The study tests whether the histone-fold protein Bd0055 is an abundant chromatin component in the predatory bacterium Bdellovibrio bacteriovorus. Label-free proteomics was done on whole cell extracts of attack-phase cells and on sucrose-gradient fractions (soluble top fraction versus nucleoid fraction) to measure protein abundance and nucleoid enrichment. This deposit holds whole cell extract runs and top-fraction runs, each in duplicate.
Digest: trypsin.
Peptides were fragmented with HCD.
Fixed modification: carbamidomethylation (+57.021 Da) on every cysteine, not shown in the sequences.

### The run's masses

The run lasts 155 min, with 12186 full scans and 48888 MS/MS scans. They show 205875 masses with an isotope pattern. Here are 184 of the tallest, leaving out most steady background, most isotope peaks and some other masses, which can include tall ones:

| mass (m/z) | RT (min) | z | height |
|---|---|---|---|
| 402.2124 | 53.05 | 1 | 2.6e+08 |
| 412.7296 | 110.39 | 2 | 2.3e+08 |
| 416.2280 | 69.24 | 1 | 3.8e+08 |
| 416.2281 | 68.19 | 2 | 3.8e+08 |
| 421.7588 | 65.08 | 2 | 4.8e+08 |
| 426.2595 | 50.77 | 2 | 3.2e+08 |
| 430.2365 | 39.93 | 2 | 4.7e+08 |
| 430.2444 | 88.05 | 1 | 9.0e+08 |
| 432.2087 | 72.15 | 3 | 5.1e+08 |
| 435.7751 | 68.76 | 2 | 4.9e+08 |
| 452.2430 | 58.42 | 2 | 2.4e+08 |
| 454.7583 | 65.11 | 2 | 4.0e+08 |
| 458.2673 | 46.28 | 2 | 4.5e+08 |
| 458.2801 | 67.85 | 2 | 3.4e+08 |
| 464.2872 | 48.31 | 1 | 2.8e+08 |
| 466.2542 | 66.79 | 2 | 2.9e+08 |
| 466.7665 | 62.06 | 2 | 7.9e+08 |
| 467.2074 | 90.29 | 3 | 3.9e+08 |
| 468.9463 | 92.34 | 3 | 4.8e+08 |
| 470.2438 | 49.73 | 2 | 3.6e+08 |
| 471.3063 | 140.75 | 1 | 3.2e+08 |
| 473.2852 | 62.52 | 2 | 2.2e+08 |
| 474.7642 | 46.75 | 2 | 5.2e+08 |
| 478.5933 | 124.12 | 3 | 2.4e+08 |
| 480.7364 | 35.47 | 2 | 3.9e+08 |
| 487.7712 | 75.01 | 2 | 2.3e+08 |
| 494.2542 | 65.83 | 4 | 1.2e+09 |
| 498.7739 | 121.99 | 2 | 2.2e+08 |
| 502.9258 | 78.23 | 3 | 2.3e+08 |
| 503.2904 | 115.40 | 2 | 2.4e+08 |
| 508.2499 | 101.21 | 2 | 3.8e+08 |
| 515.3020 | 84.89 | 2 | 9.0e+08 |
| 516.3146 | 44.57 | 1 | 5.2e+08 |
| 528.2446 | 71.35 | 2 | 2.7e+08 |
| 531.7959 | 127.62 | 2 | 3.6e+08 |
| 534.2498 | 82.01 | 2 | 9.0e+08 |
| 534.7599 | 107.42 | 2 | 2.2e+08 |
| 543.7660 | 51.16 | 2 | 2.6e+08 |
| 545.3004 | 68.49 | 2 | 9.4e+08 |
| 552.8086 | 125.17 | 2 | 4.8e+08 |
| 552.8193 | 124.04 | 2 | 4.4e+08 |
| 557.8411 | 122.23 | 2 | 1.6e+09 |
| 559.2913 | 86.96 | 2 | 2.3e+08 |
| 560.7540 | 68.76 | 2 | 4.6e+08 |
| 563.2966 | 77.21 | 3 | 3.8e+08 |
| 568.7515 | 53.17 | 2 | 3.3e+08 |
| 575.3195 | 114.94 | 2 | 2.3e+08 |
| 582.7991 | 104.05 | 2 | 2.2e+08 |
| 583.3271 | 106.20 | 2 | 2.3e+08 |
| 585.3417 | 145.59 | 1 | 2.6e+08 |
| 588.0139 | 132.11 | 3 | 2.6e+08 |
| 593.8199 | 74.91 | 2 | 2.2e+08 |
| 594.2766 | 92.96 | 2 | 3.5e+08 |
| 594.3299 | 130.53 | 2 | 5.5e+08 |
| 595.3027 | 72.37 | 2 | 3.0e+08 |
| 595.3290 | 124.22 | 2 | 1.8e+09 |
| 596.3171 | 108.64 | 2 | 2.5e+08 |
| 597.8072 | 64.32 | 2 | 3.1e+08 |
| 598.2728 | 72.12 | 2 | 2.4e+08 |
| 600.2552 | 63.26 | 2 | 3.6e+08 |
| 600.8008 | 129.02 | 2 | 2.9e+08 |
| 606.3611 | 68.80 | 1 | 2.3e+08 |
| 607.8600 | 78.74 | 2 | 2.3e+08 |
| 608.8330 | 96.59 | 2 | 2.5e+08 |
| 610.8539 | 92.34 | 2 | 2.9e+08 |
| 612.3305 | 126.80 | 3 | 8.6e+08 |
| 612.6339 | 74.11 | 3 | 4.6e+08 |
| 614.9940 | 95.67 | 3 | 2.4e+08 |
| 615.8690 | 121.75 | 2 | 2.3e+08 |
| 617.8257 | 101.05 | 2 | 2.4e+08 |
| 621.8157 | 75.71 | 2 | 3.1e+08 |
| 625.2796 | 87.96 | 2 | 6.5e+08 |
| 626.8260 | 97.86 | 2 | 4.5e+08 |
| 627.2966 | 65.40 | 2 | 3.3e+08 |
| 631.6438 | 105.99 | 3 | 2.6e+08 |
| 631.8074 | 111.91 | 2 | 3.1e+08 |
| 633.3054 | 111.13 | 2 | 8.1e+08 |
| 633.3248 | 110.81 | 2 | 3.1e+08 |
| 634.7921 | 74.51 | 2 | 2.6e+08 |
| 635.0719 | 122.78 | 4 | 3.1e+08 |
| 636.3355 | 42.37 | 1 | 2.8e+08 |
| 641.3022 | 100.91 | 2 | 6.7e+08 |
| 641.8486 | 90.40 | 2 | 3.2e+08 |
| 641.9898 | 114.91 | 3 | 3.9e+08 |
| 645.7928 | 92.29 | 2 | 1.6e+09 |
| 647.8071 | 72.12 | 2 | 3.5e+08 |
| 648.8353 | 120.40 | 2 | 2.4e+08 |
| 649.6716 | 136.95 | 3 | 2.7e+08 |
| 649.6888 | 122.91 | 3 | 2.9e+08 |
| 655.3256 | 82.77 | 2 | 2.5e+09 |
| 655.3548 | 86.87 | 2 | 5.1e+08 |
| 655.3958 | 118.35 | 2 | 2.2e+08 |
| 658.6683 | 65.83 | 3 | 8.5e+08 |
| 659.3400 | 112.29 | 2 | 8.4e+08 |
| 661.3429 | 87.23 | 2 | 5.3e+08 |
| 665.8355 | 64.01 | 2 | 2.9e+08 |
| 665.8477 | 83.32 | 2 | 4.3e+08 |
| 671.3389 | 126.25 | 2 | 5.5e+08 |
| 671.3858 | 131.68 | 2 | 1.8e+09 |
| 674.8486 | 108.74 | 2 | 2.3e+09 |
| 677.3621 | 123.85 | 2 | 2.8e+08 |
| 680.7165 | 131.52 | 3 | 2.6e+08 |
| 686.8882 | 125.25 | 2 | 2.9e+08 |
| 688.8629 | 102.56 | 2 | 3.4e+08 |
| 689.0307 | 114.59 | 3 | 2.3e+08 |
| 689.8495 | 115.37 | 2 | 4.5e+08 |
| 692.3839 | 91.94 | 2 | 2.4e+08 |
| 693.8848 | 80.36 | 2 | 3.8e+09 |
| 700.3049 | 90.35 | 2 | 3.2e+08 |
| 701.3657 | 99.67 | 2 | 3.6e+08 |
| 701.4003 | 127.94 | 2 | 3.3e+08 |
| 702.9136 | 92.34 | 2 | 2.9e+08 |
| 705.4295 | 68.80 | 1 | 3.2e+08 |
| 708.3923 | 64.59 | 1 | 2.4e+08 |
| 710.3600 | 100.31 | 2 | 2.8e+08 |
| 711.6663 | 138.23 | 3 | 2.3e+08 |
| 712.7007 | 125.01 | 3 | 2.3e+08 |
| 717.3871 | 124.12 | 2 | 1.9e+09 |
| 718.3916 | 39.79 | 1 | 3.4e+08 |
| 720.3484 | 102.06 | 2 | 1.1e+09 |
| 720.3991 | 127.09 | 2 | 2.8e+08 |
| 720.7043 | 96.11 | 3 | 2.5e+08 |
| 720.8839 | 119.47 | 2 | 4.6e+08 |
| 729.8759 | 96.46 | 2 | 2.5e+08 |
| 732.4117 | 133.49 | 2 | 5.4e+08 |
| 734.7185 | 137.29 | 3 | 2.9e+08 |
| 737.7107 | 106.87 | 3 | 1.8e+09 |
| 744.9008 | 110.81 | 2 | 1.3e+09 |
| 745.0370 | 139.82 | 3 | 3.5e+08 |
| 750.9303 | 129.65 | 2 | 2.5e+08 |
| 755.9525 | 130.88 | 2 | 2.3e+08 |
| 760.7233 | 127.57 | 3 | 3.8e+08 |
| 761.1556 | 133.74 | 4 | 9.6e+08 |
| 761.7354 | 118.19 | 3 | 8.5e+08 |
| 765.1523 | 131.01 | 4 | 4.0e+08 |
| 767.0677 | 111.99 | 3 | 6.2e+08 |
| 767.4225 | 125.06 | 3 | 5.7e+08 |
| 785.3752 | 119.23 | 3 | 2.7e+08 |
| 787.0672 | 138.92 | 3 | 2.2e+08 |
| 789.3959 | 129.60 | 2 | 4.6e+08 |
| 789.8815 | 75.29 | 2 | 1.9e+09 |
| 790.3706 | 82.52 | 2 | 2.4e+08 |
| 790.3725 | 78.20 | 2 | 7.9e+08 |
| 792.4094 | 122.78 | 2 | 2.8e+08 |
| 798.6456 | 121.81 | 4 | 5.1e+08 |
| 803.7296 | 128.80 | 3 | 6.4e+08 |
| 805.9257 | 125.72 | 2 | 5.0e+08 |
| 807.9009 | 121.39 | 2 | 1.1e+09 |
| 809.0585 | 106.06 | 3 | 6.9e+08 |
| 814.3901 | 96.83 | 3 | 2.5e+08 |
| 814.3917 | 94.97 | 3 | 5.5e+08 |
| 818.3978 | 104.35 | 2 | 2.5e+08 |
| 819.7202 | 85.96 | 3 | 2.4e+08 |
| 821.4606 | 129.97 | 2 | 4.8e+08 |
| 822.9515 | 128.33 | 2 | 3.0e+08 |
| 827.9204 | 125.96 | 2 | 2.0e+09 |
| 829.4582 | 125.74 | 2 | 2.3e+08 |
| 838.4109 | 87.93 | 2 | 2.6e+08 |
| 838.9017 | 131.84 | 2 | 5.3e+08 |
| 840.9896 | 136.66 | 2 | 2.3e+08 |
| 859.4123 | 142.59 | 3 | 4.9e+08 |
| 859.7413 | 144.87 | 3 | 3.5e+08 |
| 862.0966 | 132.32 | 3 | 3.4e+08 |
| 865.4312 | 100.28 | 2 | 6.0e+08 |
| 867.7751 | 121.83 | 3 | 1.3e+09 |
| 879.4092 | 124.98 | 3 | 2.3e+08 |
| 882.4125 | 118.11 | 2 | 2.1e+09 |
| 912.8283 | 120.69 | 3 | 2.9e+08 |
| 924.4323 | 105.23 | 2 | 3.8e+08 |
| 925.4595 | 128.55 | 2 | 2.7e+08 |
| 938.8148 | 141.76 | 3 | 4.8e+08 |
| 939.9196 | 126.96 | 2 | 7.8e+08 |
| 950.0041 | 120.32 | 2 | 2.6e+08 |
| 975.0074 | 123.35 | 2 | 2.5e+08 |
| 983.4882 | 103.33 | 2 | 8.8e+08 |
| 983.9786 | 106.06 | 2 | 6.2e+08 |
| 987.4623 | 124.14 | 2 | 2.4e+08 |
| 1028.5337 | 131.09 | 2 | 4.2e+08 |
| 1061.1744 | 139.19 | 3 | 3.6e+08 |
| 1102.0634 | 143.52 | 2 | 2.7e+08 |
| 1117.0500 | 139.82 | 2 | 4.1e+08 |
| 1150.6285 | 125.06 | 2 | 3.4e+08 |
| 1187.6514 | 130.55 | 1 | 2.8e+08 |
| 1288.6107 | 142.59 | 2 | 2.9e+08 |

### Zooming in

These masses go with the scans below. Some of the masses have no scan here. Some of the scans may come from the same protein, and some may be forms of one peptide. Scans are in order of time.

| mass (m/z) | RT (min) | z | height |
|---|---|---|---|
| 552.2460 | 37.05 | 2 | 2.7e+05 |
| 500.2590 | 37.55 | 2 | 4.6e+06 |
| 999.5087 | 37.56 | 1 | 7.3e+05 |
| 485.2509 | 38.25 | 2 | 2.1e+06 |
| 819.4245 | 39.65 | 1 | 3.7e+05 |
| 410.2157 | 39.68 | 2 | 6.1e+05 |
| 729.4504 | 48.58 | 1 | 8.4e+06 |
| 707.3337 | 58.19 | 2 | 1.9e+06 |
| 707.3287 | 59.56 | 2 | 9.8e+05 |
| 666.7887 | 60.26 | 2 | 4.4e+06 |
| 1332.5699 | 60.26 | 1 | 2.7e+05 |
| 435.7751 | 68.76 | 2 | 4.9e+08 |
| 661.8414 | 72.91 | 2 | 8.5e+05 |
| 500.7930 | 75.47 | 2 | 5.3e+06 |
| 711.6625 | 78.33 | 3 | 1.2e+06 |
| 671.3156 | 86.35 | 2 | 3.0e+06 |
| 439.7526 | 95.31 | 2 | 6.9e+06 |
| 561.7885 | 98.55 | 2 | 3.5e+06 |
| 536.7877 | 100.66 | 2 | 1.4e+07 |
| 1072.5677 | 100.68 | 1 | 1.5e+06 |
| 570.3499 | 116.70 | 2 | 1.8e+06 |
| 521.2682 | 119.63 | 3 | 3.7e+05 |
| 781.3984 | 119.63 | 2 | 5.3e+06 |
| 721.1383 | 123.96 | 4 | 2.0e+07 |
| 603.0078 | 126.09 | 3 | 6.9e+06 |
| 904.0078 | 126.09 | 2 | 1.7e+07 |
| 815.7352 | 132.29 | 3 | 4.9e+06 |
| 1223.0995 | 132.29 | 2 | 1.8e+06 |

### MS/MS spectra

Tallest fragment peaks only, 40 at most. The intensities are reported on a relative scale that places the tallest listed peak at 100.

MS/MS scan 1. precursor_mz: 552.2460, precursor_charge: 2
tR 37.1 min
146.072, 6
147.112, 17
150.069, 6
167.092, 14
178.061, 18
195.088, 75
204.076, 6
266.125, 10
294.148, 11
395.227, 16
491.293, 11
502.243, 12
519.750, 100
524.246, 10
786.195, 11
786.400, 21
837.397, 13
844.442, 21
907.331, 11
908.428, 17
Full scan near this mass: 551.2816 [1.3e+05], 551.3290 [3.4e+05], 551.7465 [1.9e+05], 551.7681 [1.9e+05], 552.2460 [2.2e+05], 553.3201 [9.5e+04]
Candidate sequences: none found

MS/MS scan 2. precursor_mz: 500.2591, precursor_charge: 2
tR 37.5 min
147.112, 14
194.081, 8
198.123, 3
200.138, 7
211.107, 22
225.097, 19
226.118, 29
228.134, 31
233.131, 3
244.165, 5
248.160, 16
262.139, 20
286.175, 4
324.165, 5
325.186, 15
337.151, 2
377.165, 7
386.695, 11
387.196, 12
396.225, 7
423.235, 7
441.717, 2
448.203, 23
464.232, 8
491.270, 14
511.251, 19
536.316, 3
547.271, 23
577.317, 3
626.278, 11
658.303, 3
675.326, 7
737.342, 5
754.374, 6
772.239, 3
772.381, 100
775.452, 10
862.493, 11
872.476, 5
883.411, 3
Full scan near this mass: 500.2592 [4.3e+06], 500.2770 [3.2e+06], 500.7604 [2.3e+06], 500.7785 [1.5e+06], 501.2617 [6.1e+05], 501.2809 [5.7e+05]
Candidate sequences:
1. VQPQVADDK (prob. 0.99)
Source protein: Nucleotide-binding protein Bd0338 (Bd0338, Q6MQW5)
Ion assignments:
y1	147.112
y2	262.139
y3	377.165
y4	448.203
y5	547.271
y6	675.326
y7	772.381
y7(2+)	386.695
b2	228.134
b3	325.186
y6-NH3	658.303
y7-H2O	754.374
y8-NH3	883.411
y8-H2O(2+)	441.717
b2-NH3	211.107
a2	200.138
int QP-CO	198.123
int QP	226.118
int PQVA	396.225
int PQVAD	511.251
int PQVADD	626.278
Probable co-eluting peptide: HSVVISETK (2+, m/z 500.28): b2 225.097, y2 248.160, b3 324.165, b4 423.235, y4 464.232, b5 536.316, y5 577.317, y7 775.452

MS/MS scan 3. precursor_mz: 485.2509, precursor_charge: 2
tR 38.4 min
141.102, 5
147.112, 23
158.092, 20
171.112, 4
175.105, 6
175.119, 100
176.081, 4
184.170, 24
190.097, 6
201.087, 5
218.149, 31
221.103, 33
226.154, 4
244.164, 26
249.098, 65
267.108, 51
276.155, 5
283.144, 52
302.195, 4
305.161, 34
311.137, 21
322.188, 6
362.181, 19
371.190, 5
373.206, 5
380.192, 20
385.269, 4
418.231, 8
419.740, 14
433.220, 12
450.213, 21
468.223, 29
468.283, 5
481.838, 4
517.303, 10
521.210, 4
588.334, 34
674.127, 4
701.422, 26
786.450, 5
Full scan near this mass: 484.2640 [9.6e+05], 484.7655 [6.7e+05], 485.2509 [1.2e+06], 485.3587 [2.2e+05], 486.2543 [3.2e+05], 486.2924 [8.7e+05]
Candidate sequences: no reliable match

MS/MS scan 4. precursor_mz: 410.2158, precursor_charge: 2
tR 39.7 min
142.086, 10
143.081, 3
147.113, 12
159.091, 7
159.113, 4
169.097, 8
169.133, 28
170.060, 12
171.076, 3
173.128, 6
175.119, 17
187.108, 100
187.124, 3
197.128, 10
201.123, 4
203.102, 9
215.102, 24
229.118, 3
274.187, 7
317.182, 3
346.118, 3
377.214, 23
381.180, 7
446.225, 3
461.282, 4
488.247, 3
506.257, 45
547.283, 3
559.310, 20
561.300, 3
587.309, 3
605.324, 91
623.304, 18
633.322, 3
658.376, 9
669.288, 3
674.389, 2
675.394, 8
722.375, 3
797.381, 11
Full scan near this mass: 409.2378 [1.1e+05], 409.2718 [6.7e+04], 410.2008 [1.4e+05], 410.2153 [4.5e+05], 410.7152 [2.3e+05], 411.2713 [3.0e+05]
Candidate sequences:
1. DVVETTR (prob. 0.95)
Source protein: Adventurous gliding motility protein S (aglS, Q6MPL2)
Ion assignments:
y1	175.119
y3	377.214
y4	506.257
y5	605.324
b2	215.102
y4-H2O	488.247
y5-H2O	587.309
a2	187.108
int VE-CO	201.123
int TT	203.102
int VE	229.118

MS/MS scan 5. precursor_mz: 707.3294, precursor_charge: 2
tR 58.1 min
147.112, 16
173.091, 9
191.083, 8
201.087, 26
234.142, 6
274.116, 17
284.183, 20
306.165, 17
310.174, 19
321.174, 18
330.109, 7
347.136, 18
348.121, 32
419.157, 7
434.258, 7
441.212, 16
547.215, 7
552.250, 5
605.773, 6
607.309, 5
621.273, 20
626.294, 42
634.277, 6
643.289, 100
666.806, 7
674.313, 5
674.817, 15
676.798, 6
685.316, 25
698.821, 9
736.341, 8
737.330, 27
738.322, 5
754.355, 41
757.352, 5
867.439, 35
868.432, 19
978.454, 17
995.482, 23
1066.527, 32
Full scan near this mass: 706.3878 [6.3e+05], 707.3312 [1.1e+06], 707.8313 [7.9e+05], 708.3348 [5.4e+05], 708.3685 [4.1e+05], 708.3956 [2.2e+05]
Candidate sequences:
1. AEM(ox)AQLQGQMYK (prob. 0.50)
2. AEM(ox)AQIQGQMYK (prob. 0.50)
The sequence fits with Ile and with Leu.
Source protein: FHA domain-containing protein (Bd0472, Q6MQJ4)
Ion assignments under the best match:
y1	147.112
y2	310.174
y3	441.212
y5	626.294
y6	754.355
y7	867.439
y8	995.482
y9	1066.527
b2	201.087
b3	348.121
b4	419.157
b5	547.215
y4-NH3	552.250
y6-NH3	737.330
y8-NH3	978.454
b3-H2O	330.109
a2	173.091
precursor-NH3(2+)	698.821
int M(ox)AQ	347.136

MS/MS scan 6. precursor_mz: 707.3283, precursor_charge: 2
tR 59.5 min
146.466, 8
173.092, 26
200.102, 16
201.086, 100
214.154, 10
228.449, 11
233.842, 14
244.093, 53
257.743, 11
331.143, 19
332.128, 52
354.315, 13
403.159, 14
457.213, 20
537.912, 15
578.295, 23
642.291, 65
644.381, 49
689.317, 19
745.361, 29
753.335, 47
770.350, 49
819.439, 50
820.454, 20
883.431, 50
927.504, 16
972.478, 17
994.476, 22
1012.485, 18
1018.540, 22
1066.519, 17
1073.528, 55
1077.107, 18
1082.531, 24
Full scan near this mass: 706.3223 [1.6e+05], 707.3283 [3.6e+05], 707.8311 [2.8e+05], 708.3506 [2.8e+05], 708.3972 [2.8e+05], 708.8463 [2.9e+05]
Candidate sequences:
1. AEMAQLQGQM(ox)YK (prob. 0.50)
2. AEMAQIQGQM(ox)YK (prob. 0.50)
The sequence fits with Ile and with Leu.
Source protein: FHA domain-containing protein (Bd0472, Q6MQJ4)
Ion assignments under the best match:
y3	457.213
y5	642.291
y6	770.350
y7	883.431
y9	1082.531
b2	201.086
b3	332.128
b4	403.159
y5-CH4SO	578.295
y6-NH3	753.335
y7-CH4SO	819.439
y8-NH3	994.476
a2	173.092
int AQ	200.102
int MAQ	331.143

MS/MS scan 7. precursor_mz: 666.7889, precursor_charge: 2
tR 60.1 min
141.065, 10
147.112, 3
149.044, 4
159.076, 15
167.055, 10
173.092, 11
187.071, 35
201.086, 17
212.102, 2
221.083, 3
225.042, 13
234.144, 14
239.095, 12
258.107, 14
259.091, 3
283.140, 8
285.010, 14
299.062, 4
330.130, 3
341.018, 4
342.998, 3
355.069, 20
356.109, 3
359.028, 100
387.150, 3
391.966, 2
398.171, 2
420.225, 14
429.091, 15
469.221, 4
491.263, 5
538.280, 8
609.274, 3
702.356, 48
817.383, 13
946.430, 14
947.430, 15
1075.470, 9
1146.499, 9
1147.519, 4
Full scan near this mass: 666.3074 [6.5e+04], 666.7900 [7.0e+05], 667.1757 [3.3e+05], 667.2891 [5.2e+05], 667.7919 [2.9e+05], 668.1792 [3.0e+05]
Candidate sequences:
1. GEAEEDPNAWSK (prob. 0.99)
Source protein: Adventurous gliding motility protein S (aglS, Q6MPL2)
Ion assignments:
y1	147.112
y2	234.144
y3	420.225
y4	491.263
y6	702.356
y7	817.383
y8	946.430
y9	1075.470
y10	1146.499
b2	187.071
b3	258.107
b4	387.150
a2	159.076
int PNA	283.140
int EAE	330.130
int PNAW	469.221
y8 iso1	947.430

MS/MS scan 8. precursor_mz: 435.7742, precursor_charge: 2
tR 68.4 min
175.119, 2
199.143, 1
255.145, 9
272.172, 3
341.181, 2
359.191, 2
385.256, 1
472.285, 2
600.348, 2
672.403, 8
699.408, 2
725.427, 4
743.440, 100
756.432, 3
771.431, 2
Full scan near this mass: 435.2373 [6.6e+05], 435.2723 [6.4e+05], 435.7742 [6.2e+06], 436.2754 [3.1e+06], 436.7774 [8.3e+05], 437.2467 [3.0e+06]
Candidate sequences:
1. VVSIPTVR (prob. 0.50)
Source protein: Reverse transcriptase domain-containing protein (AZI86_00440, A0A150WM62), if the peptide is right
Ion assignments:
y1	175.119
y4	472.285
y6	672.403
b2	199.143

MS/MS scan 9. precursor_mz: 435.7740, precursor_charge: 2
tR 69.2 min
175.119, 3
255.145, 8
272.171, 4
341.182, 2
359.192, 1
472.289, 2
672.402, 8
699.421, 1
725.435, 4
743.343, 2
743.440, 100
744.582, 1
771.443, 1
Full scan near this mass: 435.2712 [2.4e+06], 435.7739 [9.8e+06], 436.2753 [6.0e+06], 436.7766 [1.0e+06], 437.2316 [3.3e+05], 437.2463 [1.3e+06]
Candidate sequences:
1. VVSIPTVR (prob. 0.75)
Source protein: Reverse transcriptase domain-containing protein (AZI86_00440, A0A150WM62), if the peptide is right
Ion assignments:
y1	175.119
y4	472.289
y6	672.402

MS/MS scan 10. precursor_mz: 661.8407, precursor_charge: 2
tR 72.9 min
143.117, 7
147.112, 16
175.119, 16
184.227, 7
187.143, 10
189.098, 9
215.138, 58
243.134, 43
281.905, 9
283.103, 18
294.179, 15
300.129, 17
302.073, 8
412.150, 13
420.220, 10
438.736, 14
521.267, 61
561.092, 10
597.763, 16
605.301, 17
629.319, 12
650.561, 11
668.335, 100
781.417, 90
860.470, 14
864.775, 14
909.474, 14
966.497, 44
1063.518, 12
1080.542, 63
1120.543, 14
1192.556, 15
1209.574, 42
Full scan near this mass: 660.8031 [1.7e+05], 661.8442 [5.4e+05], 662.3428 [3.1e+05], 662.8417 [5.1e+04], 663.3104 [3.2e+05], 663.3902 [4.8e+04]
Candidate sequences:
1. IENGQLFTSGTR (prob. 0.99)
Source protein: DUF4382 domain-containing protein (Bd2301, Q6MKT2)
Ion assignments:
y1	175.119
y4	420.220
y5	521.267
y6	668.335
y7	781.417
y8	909.474
y9	966.497
y10	1080.542
y11	1209.574
y11(2+)	605.301
b2	243.134
y10-NH3	1063.518
y11-NH3	1192.556
a2	215.138
int NGQ	300.129

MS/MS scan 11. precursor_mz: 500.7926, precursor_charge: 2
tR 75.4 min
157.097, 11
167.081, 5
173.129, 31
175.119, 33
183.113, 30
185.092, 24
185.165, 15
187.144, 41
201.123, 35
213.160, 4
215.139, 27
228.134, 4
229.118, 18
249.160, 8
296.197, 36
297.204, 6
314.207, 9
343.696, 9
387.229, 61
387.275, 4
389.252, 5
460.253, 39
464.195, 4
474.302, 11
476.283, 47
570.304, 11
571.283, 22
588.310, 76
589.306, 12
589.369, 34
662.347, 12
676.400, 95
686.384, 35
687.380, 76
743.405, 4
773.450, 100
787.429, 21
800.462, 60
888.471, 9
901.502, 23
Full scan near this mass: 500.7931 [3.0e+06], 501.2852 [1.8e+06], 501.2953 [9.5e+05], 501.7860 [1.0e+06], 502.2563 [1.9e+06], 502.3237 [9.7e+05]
Candidate sequences:
1. VTLVQGIDR (prob. 0.99)
Source protein: Nucleotide-binding protein Bd0338 (Bd0338, Q6MQW5)
Ion assignments:
y1	175.119
y4	460.253
y5	588.310
y6	687.380
y7	800.462
y8	901.502
b2	201.123
b3	314.207
y5-H2O	570.304
y5-NH3	571.283
b2-H2O	183.113
b3-H2O	296.197
a2	173.129
int LV-CO	185.165
int TL-CO	187.144
int LV	213.160
int TL	215.139
int VQ	228.134
int ID	229.118

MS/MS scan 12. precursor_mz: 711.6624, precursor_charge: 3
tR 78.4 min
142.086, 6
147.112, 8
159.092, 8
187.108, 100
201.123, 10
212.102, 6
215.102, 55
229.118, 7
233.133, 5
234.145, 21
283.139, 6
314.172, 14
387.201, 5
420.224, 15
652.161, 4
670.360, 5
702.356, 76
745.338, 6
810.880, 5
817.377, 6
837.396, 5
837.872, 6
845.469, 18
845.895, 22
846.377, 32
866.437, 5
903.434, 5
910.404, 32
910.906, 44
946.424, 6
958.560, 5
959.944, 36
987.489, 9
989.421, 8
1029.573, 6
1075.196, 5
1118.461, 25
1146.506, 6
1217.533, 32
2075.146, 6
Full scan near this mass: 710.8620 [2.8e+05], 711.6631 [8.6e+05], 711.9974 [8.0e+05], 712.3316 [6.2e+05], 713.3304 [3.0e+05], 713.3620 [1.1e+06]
Against scan 7, the neutral mass is about 800.40 Da heavier. Shared peaks include that scan's y1, y2, y3, y6, y7, y8 and y10.
Candidate sequences:
1. DVVETTRGEAEEDPNAWSK (prob. 0.99)
Source protein: Adventurous gliding motility protein S (aglS, Q6MPL2)
Ion assignments:
y1	147.112
y2	234.145
y3	420.224
y6	702.356
y7	817.377
y8	946.424
y10	1146.506
y15(2+)	845.895
y16(2+)	910.404
y17(2+)	959.944
b2	215.102
b3	314.172
a2	187.108
int VE-CO	201.123
int PN	212.102
int VE	229.118
int PNA	283.139
imm(W)	159.092
y16(2+) iso1	910.906

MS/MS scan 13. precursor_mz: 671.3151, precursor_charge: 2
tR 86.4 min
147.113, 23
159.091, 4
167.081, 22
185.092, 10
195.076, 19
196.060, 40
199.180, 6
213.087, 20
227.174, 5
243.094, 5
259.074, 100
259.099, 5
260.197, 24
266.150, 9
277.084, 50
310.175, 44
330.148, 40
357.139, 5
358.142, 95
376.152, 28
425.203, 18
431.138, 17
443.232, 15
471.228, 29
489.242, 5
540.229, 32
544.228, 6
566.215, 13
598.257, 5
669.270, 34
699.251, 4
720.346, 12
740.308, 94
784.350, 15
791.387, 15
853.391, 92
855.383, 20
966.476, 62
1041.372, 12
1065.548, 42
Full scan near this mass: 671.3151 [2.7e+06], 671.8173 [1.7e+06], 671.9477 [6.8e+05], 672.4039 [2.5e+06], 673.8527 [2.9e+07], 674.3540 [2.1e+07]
Candidate sequences:
1. EM(ox)VLLAEDDYK (prob. 0.99)
Source protein: Nucleotide-binding protein Bd0338 (Bd0338, Q6MQW5)
Ion assignments:
y1	147.113
y2	310.175
y3	425.203
y4	540.229
y5	669.270
y6	740.308
y7	853.391
y8	966.476
y9	1065.548
b2	277.084
b3	376.152
b4	489.242
b2-CH4SO	213.087
b2-H2O	259.074
b3-H2O	358.142
b4-H2O	471.228
int LL-CO	199.180
int LL	227.174
int AEDD	431.138

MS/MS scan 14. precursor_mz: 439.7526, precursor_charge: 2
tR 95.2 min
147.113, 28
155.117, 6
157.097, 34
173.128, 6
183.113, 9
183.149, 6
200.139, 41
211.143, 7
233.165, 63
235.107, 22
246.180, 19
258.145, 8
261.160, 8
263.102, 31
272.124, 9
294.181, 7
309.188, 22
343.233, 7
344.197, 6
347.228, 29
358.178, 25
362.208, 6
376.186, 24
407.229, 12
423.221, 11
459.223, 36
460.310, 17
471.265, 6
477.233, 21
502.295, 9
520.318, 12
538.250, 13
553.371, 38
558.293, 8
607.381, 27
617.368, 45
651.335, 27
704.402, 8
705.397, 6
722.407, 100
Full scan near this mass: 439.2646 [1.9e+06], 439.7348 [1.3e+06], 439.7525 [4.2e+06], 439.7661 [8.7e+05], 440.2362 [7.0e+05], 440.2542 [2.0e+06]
Candidate sequences:
1. GVDFLTVK (prob. 0.99)
Source protein: Adventurous gliding motility protein S (aglS, Q6MPL2)
Ion assignments:
y1	147.113
y2	246.180
y3	347.228
y4	460.310
y5	607.381
y6	722.407
b2	157.097
b3	272.124
y6-H2O	704.402
int FLT-H2O	344.197
int FLT	362.208
int DFL	376.186
int DFLT	477.233

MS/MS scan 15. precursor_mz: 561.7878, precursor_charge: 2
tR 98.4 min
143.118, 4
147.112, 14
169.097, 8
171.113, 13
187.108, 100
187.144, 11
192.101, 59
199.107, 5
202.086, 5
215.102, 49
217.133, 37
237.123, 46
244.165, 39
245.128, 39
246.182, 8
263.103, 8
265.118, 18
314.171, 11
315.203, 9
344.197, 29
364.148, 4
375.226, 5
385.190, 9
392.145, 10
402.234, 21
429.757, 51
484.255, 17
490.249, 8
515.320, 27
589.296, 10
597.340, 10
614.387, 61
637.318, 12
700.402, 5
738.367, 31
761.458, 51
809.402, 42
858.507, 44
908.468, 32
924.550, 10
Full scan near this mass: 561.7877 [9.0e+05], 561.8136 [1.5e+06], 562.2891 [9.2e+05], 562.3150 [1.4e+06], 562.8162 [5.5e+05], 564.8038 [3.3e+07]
Candidate sequences:
1. DVVATFDEVK (prob. 0.90)
2. DVVATFEDVK (prob. 0.10)
The evidence is split between these peptides.
Source protein: Adventurous gliding motility protein S (aglS, Q6MPL2)
Ion assignments under the best match:
y1	147.112
y2	246.182
y3	375.226
y4	490.249
y5	637.318
y6	738.367
y7	809.402
y8	908.468
b2	215.102
b3	314.171
a2	187.108
int TFD	364.148
int FDE	392.145
Probable co-eluting peptide: YTPFVISAPK (2+, m/z 561.81): y2 244.165, b2 265.118, y3 315.203, y4 402.234, y5 515.320, y6 614.387, y7 761.458, y8 858.507

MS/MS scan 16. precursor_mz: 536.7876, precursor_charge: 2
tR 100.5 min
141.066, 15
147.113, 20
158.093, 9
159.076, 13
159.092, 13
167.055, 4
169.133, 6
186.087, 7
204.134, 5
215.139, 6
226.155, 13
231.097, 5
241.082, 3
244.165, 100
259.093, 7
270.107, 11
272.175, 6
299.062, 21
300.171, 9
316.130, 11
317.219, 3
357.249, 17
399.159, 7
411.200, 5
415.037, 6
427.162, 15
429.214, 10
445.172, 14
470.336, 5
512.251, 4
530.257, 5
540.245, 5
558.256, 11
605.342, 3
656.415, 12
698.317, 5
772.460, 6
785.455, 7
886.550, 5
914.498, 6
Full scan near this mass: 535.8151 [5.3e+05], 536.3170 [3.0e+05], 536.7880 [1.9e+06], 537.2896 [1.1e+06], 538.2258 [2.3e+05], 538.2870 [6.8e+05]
Candidate sequences:
1. GTEEWLIPK (prob. 0.99)
Source protein: Adventurous gliding motility protein S (aglS, Q6MPL2)
Ion assignments:
y1	147.113
y2	244.165
y3	357.249
y4	470.336
y5	656.415
y6	785.455
y7	914.498
b2	159.076
y2-H2O	226.155
b2-H2O	141.066
b3-H2O	270.107
b6-H2O	698.317
int TE	231.097
int EE-H2O	241.082
int EE	259.093
int WL-CO	272.175
int WL	300.171
int EW	316.130
int EWL-H2O	411.200
int EEW-H2O	427.162
int EWL	429.214
int EEW	445.172
int EEWL	558.256
imm(W)	159.092

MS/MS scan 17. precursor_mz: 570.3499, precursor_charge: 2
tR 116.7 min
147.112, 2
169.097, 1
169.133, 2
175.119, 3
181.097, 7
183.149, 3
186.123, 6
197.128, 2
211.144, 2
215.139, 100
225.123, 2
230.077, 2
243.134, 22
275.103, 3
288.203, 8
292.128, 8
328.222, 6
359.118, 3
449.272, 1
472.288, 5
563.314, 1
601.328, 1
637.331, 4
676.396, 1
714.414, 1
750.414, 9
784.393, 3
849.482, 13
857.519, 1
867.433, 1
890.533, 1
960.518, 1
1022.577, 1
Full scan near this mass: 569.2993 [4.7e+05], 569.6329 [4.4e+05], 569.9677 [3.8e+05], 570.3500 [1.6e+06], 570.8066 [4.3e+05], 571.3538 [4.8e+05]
Candidate sequences: unassigned

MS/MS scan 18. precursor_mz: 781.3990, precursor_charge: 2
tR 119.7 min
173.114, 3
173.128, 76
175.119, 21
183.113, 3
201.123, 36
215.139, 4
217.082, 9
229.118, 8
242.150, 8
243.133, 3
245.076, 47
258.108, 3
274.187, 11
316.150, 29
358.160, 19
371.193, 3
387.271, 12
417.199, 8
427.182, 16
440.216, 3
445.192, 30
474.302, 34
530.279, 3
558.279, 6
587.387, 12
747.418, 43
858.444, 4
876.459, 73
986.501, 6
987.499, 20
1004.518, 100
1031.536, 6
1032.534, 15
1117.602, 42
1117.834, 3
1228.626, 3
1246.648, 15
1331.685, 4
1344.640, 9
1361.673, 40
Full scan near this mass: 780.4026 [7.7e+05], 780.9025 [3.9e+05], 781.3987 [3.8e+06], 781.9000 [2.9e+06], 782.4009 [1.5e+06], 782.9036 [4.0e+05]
Candidate sequences:
1. SIDELQECISLVR (prob. 0.99)
Source protein: Nucleotide-binding protein Bd0338 (Bd0338, Q6MQW5)
Ion assignments:
y1	175.119
y2	274.187
y3	387.271
y4	474.302
y5	587.387
y6	747.418
y7	876.459
y8	1004.518
y9	1117.602
y10	1246.648
y11	1361.673
b2	201.123
b3	316.150
b4	445.192
b5	558.279
y7-H2O	858.444
y8-H2O	986.501
y8-NH3	987.499
y10-H2O	1228.626
y11-NH3	1344.640
b2-H2O	183.113
b4-H2O	427.182
a2	173.128
a4	417.199
a5	530.279
int EL-CO	215.139
int DE-CO	217.082
int ID	229.118
int LQ	242.150
int EL	243.133
int DE	245.076
int QE	258.108
int IDE	358.160
int ELQ	371.193

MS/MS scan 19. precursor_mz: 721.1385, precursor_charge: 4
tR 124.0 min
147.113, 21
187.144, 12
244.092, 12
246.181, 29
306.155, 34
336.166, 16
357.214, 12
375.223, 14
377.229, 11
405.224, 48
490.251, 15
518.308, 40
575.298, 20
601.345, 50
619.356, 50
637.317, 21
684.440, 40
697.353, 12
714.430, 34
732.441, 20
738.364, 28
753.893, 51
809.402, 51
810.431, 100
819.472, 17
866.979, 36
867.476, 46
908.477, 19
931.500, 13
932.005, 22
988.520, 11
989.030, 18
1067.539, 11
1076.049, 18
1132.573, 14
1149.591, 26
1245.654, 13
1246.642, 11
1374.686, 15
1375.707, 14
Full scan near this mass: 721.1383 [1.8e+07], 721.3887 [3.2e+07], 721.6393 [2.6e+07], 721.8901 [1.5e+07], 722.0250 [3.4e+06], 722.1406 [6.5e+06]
Compared with scan 15, the neutral mass is about 1758.96 Da heavier. Shared peaks include that scan's y1, y2, y3, y4, y5, y6, y7 and y8.
Candidate sequences:
1. PAHVITISSNEILLDRDVVATFDEVK (prob. 0.99)
Source protein: Adventurous gliding motility protein S (aglS, Q6MPL2)
Ion assignments:
y1	147.113
y2	246.181
y3	375.223
y4	490.251
y5	637.317
y6	738.364
y7	809.402
y8	908.477
y12(2+)	697.353
y13(2+)	753.893
y14(2+)	810.431
y15(2+)	866.979
y16(2+)	931.500
y17(2+)	988.520
b3	306.155
b4	405.224
b5	518.308
b6	619.356
b7	732.441
b8	819.472
b11	1149.591
b11(2+)	575.298
y3-H2O	357.214
b6-H2O	601.345
b7-H2O	714.430
b11-NH3	1132.573
b12-NH3	1245.654
a4	377.229
int NE	244.092
y15(2+) iso1	867.476
y16(2+) iso1	932.005

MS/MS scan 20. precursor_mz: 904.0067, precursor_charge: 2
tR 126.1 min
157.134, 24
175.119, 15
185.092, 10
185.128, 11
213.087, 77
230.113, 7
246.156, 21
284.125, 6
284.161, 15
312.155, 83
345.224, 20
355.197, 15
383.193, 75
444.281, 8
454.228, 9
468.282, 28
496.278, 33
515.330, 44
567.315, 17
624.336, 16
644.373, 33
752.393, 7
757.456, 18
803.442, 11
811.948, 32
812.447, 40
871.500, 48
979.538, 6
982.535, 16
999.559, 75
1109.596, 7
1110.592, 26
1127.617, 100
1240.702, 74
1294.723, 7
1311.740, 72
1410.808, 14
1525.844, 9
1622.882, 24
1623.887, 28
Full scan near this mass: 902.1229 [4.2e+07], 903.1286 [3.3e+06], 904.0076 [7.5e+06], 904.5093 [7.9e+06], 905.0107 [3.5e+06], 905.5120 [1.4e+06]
Candidate sequences:
1. AIPDVALQQNIEGLVAR (prob. 0.99)
Source protein: FHA domain-containing protein (Bd0472, Q6MQJ4)
Ion assignments:
y1	175.119
y2	246.156
y3	345.224
y5	515.330
y6	644.373
y7	757.456
y8	871.500
y9	999.559
y10	1127.617
y11	1240.702
y12	1311.740
y13	1410.808
y14	1525.844
y15	1622.882
y15(2+)	811.948
b2	185.128
b5	496.278
b6	567.315
y9-NH3	982.535
y10-NH3	1110.592
y12-NH3	1294.723
a2	157.134
a5	468.282
int PD-CO	185.092
int PD	213.087
int PDV	312.155
int PDVA	383.193
int PDVALQ	624.336
y15(2+) iso1	812.447
y15 iso1	1623.887

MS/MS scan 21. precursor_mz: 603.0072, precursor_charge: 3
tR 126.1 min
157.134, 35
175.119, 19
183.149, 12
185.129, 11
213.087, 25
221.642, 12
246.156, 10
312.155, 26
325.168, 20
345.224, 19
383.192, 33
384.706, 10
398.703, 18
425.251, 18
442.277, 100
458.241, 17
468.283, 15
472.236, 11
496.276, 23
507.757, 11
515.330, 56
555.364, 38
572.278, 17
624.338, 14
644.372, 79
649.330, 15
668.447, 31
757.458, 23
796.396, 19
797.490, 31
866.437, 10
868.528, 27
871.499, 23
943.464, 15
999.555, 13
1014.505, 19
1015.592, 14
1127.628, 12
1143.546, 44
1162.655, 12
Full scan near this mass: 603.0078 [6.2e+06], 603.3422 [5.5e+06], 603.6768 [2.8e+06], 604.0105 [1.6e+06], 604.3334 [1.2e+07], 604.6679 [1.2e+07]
The same neutral mass as scan 20, in a different charge state and at about the same time. Recurring here: scan 20's y1, y2, y3, y5, y6, y7, y8 and y9.
Candidate sequences:
1. AIPDVALQQNIEGLVAR (prob. 0.99)
Source protein: FHA domain-containing protein (Bd0472, Q6MQJ4)
Ion assignments:
y1	175.119
y2	246.156
y3	345.224
y5	515.330
y6	644.372
y7	757.458
y8	871.499
y9	999.555
b2	185.129
b5	496.276
a2	157.134
a5	468.283
int PDV	312.155
int PDVA	383.192
int PDVALQ	624.338

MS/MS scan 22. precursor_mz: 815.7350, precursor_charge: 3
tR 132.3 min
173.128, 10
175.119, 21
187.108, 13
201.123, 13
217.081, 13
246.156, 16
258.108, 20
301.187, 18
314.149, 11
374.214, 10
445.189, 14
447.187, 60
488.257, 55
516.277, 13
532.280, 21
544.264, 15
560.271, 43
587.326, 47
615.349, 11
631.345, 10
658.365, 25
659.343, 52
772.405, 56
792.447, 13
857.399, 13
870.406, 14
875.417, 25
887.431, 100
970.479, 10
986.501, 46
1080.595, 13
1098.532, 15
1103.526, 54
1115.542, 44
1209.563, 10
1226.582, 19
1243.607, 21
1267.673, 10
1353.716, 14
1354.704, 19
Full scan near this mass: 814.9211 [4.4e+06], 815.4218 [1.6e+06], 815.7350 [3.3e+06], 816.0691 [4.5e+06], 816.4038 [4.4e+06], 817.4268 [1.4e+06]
Candidate sequences:
1. PSFDIVSEIDVQEVDNAVNQAR (prob. 0.99)
Source protein: Nucleotide-binding protein Bd0338 (Bd0338, Q6MQW5)
Ion assignments:
y1	175.119
y2	246.156
y3	374.214
y4	488.257
y5	587.326
y6	658.365
y7	772.405
y8	887.431
y9	986.501
y10	1115.542
y11	1243.607
b4	447.187
b5	560.271
b6	659.343
b8	875.417
b10	1103.526
y8-NH3	870.406
y11-NH3	1226.582
b3-H2O	314.149
b8-H2O	857.399
b9-H2O	970.479
a5	532.280
a6	631.345
int VS	187.108
int SE	217.081
int QE	258.108

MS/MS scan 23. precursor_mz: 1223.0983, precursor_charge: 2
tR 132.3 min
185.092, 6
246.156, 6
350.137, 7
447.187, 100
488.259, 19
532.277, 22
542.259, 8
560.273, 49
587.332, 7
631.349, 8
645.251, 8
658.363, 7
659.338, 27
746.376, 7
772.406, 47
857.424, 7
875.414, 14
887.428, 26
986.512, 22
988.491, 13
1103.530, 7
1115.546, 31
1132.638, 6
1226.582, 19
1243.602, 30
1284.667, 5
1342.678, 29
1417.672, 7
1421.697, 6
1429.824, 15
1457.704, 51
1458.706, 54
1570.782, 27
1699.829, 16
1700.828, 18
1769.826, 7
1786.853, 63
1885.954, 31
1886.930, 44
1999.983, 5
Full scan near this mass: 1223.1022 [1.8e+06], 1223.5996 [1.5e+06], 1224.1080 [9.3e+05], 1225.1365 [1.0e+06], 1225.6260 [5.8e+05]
The same neutral mass as scan 22, at another charge and at about the same time. Shared peaks include scan 22's y4, y5, y6, y7, y8, y9, y10 and y11.
Candidate sequences:
1. PSFDIVSEIDVQEVDNAVNQAR (prob. 0.99)
Source protein: Nucleotide-binding protein Bd0338 (Bd0338, Q6MQW5)
Ion assignments:
y2	246.156
y4	488.259
y5	587.332
y6	658.363
y7	772.406
y8	887.428
y9	986.512
y10	1115.546
y11	1243.602
y12	1342.678
y13	1457.704
y14	1570.782
y15	1699.829
y16	1786.853
y17	1885.954
b2	185.092
b4	447.187
b5	560.273
b6	659.338
b7	746.376
b8	875.414
b9	988.491
b10	1103.530
y11-NH3	1226.582
b5-H2O	542.259
b16-H2O	1769.826
a5	532.277
a6	631.349
int SFD	350.137
y13 iso1	1458.706
y15 iso1	1700.828

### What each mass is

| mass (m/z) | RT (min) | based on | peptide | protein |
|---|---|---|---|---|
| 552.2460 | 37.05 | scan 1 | unlabelled | - |
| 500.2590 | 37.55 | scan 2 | VQPQVADDK | Bd0338 |
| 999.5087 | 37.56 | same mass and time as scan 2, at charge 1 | VQPQVADDK | Bd0338 |
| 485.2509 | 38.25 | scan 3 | unlabelled | - |
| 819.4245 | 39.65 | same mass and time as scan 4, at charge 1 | DVVETTR | aglS |
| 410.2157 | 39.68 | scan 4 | DVVETTR | aglS |
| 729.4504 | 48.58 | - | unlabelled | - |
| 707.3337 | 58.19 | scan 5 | AEM(ox)AQLQGQMYK (I or L uncertain) | FHA domain-containing protein (Q6MQJ4) |
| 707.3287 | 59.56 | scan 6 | AEMAQLQGQM(ox)YK (I or L uncertain) | FHA domain-containing protein (Q6MQJ4) |
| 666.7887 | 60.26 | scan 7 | GEAEEDPNAWSK | aglS |
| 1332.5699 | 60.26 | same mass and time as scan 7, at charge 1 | GEAEEDPNAWSK | aglS |
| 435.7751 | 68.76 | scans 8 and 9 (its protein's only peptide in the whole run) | VVSIPTVR (uncertain) | Reverse transcriptase domain-containing protein (A0A150WM62), if the peptide is right (rests on one peptide) |
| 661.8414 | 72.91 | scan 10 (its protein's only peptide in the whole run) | IENGQLFTSGTR | DUF4382 domain-containing protein (Q6MKT2) (rests on one peptide) |
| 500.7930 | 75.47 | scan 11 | VTLVQGIDR | Bd0338 |
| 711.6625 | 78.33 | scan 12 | DVVETTRGEAEEDPNAWSK | aglS |
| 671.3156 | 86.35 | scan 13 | EM(ox)VLLAEDDYK | Bd0338 |
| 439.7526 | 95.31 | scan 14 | GVDFLTVK | aglS |
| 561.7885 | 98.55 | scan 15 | DVVATFDEVK | aglS |
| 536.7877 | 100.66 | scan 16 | GTEEWLIPK | aglS |
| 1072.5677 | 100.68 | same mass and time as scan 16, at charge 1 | GTEEWLIPK | aglS |
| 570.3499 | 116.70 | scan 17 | unlabelled | - |
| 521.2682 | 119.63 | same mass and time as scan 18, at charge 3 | SIDELQECISLVR | Bd0338 |
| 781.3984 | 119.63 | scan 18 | SIDELQECISLVR | Bd0338 |
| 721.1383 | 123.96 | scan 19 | PAHVITISSNEILLDRDVVATFDEVK | aglS |
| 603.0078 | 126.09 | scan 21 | AIPDVALQQNIEGLVAR | FHA domain-containing protein (Q6MQJ4) |
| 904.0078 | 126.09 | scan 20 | AIPDVALQQNIEGLVAR | FHA domain-containing protein (Q6MQJ4) |
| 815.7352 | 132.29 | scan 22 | PSFDIVSEIDVQEVDNAVNQAR | Bd0338 |
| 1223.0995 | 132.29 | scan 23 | PSFDIVSEIDVQEVDNAVNQAR | Bd0338 |

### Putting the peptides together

- Scans 2, 11, 13, 18, 22 and 23: 5 peptides of Nucleotide-binding protein Bd0338 (Bd0338, Q6MQW5). These scans cover residues 2-23, 45-55, 94-102, 119-127 and 134-146 of its 161 residues.
- Scans 4, 7, 12, 14, 15, 16 and 19: 7 peptides of Adventurous gliding motility protein S (aglS, Q6MPL2). These scans cover residues 75-109, 135-153 and 161-168 of its 196 residues.
- Scans 5, 6, 20 and 21: 2 peptides of FHA domain-containing protein (Bd0472, Q6MQJ4). These scans cover residues 482-510 of its 557 residues.